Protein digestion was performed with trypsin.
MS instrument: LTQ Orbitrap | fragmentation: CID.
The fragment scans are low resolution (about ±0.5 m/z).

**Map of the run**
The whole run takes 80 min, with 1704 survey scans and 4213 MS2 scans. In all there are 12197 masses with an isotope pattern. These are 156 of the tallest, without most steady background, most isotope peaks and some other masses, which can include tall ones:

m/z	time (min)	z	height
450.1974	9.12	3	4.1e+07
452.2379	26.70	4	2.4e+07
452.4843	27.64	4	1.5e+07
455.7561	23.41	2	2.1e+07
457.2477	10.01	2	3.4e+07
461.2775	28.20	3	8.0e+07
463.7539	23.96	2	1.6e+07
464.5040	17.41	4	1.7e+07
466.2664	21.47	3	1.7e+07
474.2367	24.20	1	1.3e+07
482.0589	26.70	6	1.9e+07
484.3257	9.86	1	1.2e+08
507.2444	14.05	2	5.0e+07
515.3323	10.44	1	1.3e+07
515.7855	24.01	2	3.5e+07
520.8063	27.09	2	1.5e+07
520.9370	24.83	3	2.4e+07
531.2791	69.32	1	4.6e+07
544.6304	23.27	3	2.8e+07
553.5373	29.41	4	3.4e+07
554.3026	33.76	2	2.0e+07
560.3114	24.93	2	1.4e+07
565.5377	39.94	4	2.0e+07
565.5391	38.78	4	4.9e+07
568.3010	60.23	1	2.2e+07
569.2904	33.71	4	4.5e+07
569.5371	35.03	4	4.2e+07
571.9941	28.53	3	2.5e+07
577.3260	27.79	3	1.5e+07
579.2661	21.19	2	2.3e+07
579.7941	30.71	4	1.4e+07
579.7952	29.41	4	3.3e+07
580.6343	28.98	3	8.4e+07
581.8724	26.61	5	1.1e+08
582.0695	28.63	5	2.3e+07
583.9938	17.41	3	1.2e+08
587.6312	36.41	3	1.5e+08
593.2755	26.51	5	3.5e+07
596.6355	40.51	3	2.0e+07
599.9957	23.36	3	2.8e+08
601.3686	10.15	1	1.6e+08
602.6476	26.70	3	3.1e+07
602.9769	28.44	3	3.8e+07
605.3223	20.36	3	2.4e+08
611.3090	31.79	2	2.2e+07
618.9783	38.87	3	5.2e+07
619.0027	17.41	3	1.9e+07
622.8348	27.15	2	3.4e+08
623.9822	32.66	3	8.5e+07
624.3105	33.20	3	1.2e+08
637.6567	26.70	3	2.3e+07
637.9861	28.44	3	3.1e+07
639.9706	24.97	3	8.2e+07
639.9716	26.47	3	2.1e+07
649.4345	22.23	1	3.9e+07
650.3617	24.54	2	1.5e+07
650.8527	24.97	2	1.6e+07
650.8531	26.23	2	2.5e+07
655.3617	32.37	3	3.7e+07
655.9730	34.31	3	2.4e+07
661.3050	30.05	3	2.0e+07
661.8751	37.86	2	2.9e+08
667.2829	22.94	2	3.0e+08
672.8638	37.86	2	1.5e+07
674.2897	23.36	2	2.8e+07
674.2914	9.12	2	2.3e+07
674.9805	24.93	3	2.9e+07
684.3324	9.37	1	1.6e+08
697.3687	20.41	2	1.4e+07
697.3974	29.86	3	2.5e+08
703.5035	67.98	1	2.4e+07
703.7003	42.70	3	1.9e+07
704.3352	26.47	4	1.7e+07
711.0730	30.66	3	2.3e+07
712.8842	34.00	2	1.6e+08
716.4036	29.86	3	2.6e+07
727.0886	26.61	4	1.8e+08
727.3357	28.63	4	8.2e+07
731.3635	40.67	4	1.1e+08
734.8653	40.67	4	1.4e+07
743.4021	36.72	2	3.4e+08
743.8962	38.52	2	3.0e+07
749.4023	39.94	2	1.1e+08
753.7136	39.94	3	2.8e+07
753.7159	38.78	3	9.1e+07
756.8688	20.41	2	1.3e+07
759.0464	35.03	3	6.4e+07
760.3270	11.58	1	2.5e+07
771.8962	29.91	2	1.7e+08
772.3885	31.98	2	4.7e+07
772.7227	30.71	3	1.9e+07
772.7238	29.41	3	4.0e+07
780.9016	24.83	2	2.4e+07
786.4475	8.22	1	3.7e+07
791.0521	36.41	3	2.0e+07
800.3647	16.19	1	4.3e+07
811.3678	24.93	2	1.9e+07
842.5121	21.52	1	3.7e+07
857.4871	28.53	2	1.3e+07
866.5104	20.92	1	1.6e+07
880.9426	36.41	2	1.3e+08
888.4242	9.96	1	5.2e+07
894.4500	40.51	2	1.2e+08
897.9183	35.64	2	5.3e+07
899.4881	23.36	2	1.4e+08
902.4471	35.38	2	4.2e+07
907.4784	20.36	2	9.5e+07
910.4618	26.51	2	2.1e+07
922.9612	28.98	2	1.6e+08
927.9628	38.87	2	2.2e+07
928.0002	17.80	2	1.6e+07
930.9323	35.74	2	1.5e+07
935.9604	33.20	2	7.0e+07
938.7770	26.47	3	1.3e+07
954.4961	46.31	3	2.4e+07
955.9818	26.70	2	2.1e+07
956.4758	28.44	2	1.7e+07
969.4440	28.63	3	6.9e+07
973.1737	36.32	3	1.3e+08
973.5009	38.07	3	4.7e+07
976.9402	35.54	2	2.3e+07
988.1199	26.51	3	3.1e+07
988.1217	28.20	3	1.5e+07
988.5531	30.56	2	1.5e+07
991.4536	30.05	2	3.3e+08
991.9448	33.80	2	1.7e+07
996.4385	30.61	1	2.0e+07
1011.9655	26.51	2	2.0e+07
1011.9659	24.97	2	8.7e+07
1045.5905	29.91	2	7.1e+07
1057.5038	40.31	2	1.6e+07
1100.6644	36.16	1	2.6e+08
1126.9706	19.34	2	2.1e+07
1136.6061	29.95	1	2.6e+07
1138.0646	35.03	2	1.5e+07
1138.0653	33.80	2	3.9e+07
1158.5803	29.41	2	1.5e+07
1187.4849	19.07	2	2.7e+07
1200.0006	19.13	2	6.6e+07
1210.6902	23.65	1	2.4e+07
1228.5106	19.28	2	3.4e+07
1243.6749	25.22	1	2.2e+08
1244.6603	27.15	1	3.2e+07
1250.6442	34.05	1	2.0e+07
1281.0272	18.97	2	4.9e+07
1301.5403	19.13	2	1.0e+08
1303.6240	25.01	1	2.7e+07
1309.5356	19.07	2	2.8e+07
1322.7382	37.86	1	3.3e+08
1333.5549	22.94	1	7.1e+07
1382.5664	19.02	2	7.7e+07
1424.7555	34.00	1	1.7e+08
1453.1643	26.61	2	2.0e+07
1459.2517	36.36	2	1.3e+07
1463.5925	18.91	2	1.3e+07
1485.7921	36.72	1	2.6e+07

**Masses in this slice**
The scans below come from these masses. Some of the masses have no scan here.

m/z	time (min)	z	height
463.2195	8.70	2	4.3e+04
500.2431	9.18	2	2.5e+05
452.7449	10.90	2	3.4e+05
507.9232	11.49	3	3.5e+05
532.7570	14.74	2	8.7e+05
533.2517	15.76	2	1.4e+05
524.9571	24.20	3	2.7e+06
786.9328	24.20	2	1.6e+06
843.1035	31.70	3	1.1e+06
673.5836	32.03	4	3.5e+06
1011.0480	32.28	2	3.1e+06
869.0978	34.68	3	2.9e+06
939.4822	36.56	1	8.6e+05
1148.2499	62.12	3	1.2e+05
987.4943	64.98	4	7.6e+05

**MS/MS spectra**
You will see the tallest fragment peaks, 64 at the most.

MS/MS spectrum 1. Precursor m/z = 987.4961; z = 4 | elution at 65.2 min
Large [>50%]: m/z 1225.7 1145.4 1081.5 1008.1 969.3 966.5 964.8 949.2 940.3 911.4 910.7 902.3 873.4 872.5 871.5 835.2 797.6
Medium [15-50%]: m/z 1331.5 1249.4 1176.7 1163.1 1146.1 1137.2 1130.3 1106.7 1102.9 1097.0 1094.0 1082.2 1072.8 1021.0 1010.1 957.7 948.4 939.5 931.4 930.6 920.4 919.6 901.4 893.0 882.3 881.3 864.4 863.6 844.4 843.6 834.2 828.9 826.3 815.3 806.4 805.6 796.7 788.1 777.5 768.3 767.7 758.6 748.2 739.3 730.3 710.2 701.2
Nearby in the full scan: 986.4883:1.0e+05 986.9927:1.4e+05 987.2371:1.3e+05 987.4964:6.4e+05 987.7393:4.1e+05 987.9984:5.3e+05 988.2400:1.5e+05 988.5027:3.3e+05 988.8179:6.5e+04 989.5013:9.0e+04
Assignment: VTC(cam)VVVDISKDDPEVQFSWFVDDVEVHTAQTKPR selected as M+1 - 90%
Fragment assignments: b15 2+ = 828.9, b16 2+ = 893.0, b17 2+ = 966.5, y17 2+ = 1008.1, b18 2+ = 1010.1, y26 3+ = 1021.0, y18 2+ = 1081.5, b19-H2O 2+ = 1094.0, y28 3+ = 1097.0, b19 2+ = 1102.9, b29 3+ = 1106.7, y19 2+ = 1145.4, y30 3+ = 1163.1, b20 2+ = 1176.7, b12 = 1331.5

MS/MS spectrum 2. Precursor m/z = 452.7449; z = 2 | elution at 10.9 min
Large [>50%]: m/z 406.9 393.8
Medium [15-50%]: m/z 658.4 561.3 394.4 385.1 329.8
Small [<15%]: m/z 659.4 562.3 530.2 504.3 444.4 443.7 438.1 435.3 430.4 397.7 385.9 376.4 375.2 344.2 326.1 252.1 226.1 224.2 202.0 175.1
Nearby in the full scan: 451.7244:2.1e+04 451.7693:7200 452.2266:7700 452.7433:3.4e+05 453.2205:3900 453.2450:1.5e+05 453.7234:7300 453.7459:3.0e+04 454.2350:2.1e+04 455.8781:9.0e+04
Assignment: SSAEEILR - 75% / EDVVSSIR - 5%
More than one sequence is compatible with the scan.
Fragment assignments (best match): b4 = 375.2, b4 13C = 376.4, p-H2O 2+ = 443.7, b5 = 504.3, y4 = 530.2

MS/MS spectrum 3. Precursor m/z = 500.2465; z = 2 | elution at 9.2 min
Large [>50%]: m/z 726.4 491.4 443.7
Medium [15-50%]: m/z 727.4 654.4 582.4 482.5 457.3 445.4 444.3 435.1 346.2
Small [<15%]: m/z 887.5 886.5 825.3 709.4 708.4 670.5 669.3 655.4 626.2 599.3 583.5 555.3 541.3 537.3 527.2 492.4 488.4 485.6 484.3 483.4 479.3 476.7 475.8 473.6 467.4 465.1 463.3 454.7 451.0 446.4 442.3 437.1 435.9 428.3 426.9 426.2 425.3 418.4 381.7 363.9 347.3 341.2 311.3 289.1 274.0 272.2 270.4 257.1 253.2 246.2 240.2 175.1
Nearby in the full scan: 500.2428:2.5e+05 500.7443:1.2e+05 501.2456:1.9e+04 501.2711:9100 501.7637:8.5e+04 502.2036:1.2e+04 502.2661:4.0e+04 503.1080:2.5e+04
Assignment: IC(cam)GSHVGNR - 99%
Fragment assignments: y1 = 175.1, a2 = 246.2, y2-NH3 = 272.2, b2 = 274.0, y2 = 289.1, y3 = 346.2, y7 2+ = 363.9, y4-NH3 = 428.3, y8 2+ = 443.7, p-H2O 2+ = 491.4, b5-H2O = 537.3, b5 = 555.3, y5 = 582.4, y5 13C = 583.5, b6 = 654.4, b6 13C = 655.4, y6 = 669.3, y6 13C = 670.5, y7-H2O = 708.4, y7-NH3 = 709.4, y7 = 726.4, y7 13C = 727.4, b8 = 825.3, y8 = 886.5, y8 13C = 887.5

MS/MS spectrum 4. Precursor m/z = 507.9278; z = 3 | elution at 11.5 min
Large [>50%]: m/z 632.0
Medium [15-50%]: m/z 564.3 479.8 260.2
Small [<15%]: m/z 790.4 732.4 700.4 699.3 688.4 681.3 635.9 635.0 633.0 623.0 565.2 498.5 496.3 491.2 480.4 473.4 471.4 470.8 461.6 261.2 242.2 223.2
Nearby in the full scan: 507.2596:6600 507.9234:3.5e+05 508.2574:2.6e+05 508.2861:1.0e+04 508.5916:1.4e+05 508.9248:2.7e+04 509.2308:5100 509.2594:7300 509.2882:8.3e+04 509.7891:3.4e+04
Assignment: RYEDPETQKDIK - 90%
Fragment assignments: y2-H2O = 242.2, y2 = 260.2, y8-H2O 2+ = 470.8, y8 2+ = 479.8, b4 = 564.3, b4 13C = 565.2, b10-H2O 2+ = 623.0, b10 2+ = 632.0, b6 = 790.4

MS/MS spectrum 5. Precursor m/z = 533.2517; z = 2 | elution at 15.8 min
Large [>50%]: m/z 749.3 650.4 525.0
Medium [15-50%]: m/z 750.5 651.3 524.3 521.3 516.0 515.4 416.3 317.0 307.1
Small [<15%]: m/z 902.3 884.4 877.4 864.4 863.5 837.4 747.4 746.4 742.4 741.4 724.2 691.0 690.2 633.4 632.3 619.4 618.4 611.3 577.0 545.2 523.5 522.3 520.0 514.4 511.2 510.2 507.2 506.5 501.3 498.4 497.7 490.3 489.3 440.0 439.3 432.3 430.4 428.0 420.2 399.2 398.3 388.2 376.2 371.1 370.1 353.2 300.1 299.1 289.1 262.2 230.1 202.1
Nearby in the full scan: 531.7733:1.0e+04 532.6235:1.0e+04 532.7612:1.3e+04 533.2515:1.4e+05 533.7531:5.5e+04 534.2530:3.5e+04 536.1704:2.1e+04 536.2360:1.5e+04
Assignment: SN(deam)NVETLC(cam)K - 65% / SNN(deam)VETLC(cam)K - 30%
Localization is not certain.
Fragment assignments (best match): b3-H2O = 299.1, y2 = 307.1, b3 = 317.0, a4 = 388.2, b4-NH3 = 399.2, b4 = 416.3, y3 = 420.2, y4 = 521.3, y4 13C = 522.3, p-H2O 2+ = 524.3, b5 = 545.2, y5-H2O = 632.3, y5 = 650.4, y5 13C = 651.3, b7-H2O = 741.4, y6 = 749.3, y7 = 863.5, y7 13C = 864.4, b8-NH3 = 902.3

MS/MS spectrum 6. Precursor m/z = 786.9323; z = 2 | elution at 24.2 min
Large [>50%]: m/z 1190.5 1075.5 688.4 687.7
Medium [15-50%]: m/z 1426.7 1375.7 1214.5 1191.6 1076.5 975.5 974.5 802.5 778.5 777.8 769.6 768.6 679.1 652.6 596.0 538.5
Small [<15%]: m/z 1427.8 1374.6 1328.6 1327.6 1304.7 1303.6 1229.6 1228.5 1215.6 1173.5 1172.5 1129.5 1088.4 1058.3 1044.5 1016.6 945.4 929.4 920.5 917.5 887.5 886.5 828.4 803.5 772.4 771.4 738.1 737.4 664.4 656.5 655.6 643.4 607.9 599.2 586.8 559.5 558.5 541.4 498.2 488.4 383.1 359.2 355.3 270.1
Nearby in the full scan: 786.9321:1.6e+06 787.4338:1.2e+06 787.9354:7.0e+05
Assignment: VVAIDTGDDKAELVK - 99%
Fragment assignments: b3 = 270.1, a4 = 355.3, y3 = 359.2, b4 = 383.1, y4 = 488.4, b5 = 498.2, y10 2+ = 538.5, y5-H2O = 541.4, y5 = 559.5, y11-H2O 2+ = 586.8, y11 2+ = 596.0, y12-H2O 2+ = 643.4, y12 2+ = 652.6, y13 2+ = 687.7, y14 2+ = 737.4, b8 = 771.4, p-H2O 2+ = 777.8, y7 = 802.5, y7 13C = 803.5, b9 = 886.5, y8 = 917.5, y9 = 974.5, y9 13C = 975.5, y10 = 1075.5, y10 13C = 1076.5, y11-H2O = 1172.5, y11-NH3 = 1173.5, y11 = 1190.5, y11 13C = 1191.6, b12 = 1214.5, b12 13C = 1215.6, y12 = 1303.6, b13 = 1327.6, b13 13C = 1328.6, y13 = 1374.6, y13 13C = 1375.7, b14 = 1426.7, b14 13C = 1427.8

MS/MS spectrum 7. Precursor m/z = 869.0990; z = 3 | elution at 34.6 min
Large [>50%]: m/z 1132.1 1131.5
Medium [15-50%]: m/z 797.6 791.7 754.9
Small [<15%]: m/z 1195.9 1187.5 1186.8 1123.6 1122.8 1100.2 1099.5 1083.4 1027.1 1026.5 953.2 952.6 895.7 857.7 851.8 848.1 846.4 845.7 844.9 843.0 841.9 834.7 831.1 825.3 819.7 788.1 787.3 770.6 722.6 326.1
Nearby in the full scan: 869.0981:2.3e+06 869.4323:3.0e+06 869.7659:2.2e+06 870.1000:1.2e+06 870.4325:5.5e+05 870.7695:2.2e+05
Assignment: NTQPIM(cam)DTDGSYFVYSKLNVQK - 15% / NTQPIMD(cam)TDGSYFVYSKLNVQK - 10% / NTQPIMDTDGSYFVYSK(cam)LNVQK - 5% / NTQPIMDTD(cam)GSYFVYSKLNVQK - 5%
Localization is not certain.
Fragment assignments (best match): y18 3+ = 722.6, y19 3+ = 754.9, y20-H2O 3+ = 791.7, y20 3+ = 797.6, y21 3+ = 831.1, b7 = 857.7, b15 2+ = 895.7, y17 2+ = 1026.5, y18 2+ = 1083.4, y19-H2O 2+ = 1122.8, y19 2+ = 1131.5, y20 2+ = 1195.9

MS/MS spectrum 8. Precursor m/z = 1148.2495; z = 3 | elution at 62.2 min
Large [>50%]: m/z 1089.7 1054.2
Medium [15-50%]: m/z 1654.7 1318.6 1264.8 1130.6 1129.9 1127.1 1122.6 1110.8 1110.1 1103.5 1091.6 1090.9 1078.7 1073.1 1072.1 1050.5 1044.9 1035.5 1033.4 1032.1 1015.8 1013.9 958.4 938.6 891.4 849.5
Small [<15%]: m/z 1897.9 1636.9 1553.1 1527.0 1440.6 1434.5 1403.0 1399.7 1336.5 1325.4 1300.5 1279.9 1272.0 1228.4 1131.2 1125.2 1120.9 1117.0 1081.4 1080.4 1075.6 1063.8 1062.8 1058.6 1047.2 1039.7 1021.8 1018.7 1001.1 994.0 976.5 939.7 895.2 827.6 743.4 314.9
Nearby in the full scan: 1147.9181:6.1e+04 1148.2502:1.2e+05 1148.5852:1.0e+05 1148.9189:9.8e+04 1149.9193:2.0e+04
Assignment: YGSSAGNVGDEGGIAPDLQTPQEALDLIVEAINK selected as M+1 - 60%
Fragment assignments: y15 2+ = 827.6, b10-NH3 or y16 2+ = 891.4, b19 2+ = 895.2, b21 2+ = 994.0, y19 2+ = 1054.2, y20 2+ = 1089.7, b23 2+ = 1122.6, b26 2+ = 1272.0, b15-NH3 = 1318.6, y25 2+ = 1325.4, y14 = 1553.1, y15-NH3 = 1636.9

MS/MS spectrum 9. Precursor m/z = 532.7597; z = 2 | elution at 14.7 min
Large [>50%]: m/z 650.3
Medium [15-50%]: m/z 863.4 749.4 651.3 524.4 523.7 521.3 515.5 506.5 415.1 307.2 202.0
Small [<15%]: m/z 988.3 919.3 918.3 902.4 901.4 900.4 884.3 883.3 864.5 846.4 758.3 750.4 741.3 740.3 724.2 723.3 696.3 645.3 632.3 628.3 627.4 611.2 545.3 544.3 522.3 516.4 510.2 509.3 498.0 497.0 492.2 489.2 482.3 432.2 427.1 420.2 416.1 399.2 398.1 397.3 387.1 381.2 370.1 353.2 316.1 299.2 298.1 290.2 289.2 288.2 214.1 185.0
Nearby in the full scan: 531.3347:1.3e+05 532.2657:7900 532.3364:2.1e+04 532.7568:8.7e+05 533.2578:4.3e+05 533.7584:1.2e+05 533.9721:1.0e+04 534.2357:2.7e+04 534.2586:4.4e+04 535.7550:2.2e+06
Assignment: SNNVETLC(cam)K - 99%
Fragment assignments: b2-NH3 = 185.0, b2 = 202.0, a3 = 288.2, y2-H2O = 289.2, b3-H2O = 298.1, b3-NH3 = 299.2, y2 = 307.2, b3 = 316.1, a4 = 387.1, b4-H2O = 397.3, b4-NH3 = 398.1, b4-NH3 13C = 399.2, b4 = 415.1, b4 13C = 416.1, y3 = 420.2, y7 2+ = 432.2, y4 = 521.3, y4 13C = 522.3, p-H2O 2+ = 523.7, b5 = 544.3, b5 13C = 545.3, y5-H2O = 632.3, b6 = 645.3, y5 = 650.3, y5 13C = 651.3, b7-H2O = 740.3, y6 = 749.4, y6 13C = 750.4, b7 = 758.3, y7 = 863.4, y7 13C = 864.5, b8-H2O = 900.4, b8-NH3 = 901.4, b8-NH3 13C = 902.4, b8 = 918.3, b8 13C = 919.3

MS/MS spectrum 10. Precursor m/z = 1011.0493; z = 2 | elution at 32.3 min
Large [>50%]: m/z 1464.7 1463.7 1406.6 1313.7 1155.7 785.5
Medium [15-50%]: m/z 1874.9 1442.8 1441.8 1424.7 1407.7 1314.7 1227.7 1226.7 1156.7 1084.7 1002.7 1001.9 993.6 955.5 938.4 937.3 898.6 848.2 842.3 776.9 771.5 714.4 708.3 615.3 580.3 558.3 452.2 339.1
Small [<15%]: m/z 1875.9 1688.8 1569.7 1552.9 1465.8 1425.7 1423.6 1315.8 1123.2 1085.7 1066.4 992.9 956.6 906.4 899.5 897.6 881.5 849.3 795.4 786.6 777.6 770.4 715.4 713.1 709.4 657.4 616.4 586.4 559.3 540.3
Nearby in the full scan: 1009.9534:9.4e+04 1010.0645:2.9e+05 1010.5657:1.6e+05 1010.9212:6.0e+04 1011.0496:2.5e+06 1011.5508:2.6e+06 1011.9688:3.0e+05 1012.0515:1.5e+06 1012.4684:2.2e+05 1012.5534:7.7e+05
Assignment: PVQMQQPGAE(cam)LVKPGASVK - 25% / PVQM(cam)QQPGAELVKPGASVK - 5% / PVQMQQPGAELVK(cam)PGASVK - 5%
Localization is not certain.
Fragment assignments (best match): y6-H2O = 540.3, y6 = 558.3, y6 13C = 559.3, y8 = 785.5, y8 13C = 786.6, y9-NH3 = 881.5, y9 = 898.6, y9 13C = 899.5, b9 = 937.3, p-H2O 2+ = 1001.9, y10 = 1084.7, y10 13C = 1085.7, y11 = 1155.7, y11 13C = 1156.7, b13 = 1463.7, b13 13C = 1464.7, b16 = 1688.8, b18 = 1874.9, b18 13C = 1875.9

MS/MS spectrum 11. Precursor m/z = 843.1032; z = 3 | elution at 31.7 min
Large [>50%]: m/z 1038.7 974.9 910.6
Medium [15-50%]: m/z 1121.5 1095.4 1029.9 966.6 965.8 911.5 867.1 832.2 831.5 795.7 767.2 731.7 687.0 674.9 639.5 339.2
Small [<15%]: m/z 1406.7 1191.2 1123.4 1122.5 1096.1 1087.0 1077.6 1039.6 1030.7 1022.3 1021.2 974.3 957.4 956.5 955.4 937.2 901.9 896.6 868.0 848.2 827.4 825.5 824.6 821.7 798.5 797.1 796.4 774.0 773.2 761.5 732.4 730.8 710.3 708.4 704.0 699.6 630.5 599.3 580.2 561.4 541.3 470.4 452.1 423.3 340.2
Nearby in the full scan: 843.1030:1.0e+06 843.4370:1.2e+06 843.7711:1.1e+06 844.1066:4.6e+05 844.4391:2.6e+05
Assignment: PVQMQQPGAELVKPGASVKM(cam)SC(cam)K - 25% / PVQMQQPGAELVKPGASVK(cam)MSC(cam)K - 15%
Localization is not certain.
Fragment assignments (best match): y10 2+ = 561.4, b12 2+ = 639.5, y12 2+ = 674.9, b13 2+ = 704.0, y5 = 710.3, y13 2+ = 731.7, y14 2+ = 795.7, y15 2+ = 831.5, y7 = 896.6, y10 = 1121.5, y10 13C = 1122.5, b22 2+ = 1191.2, b13 = 1406.7

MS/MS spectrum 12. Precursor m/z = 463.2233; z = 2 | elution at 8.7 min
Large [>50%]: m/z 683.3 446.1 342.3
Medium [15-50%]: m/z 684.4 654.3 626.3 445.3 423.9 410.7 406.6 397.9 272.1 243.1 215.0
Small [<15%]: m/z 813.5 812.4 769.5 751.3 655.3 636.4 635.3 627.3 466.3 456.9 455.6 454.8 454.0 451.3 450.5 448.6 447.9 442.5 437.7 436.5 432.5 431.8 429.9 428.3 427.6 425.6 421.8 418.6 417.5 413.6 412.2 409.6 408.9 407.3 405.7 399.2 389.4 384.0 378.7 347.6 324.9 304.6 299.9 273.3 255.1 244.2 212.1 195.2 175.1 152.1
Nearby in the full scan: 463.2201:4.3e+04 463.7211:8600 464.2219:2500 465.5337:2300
Assignment: LEGC(cam)GHPR - 99%
Fragment assignments: y1 = 175.1, a2 = 215.0, b2 = 243.1, y2-NH3 = 255.1, y2 or a3 = 272.1, y6 2+ = 342.3, y7 2+ = 406.6, p-H2O 2+ = 454.0, y4 = 466.3, y5 = 626.3, y5 13C = 627.3, b6-H2O = 636.4, b6 = 654.3, b6 13C = 655.3, y6 = 683.3, y6 13C = 684.4, y7 = 812.4

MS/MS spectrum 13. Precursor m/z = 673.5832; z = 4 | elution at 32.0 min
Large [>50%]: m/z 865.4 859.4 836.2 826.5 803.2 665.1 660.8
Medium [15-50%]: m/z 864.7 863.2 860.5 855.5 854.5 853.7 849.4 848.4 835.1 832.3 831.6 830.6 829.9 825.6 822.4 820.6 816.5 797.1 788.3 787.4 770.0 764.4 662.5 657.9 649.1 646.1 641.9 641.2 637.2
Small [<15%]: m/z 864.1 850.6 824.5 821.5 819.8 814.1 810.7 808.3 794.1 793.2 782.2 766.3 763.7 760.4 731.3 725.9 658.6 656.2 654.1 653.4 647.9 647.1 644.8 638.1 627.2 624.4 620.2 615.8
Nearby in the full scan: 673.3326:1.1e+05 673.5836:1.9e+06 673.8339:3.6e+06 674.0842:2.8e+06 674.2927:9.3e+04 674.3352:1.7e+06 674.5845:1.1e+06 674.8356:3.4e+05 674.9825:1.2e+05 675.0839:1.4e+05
Assignment: unidentified

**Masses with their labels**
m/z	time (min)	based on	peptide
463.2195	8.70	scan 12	LEGC(cam)GHPR
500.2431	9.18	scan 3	IC(cam)GSHVGNR
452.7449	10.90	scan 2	SSAEEILR (uncertain)
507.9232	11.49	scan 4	RYEDPETQKDIK
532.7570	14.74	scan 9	SNNVETLC(cam)K
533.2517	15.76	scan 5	SN(deam)NVETLC(cam)K (site uncertain)
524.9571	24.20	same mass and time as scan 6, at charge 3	VVAIDTGDDKAELVK
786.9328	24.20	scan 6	VVAIDTGDDKAELVK
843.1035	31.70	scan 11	PVQMQQPGAELVKPGASVKM(cam)SC(cam)K (only a guess)
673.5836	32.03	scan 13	unknown
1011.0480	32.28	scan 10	PVQMQQPGAE(cam)LVKPGASVK (only a guess)
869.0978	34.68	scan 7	NTQPIM(cam)DTDGSYFVYSKLNVQK (only a guess)
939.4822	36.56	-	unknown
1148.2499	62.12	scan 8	YGSSAGNVGDEGGIAPDLQTPQEALDLIVEAINK selected as M+1 (uncertain)
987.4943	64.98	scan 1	VTC(cam)VVVDISKDDPEVQFSWFVDDVEVHTAQTKPR selected as M+1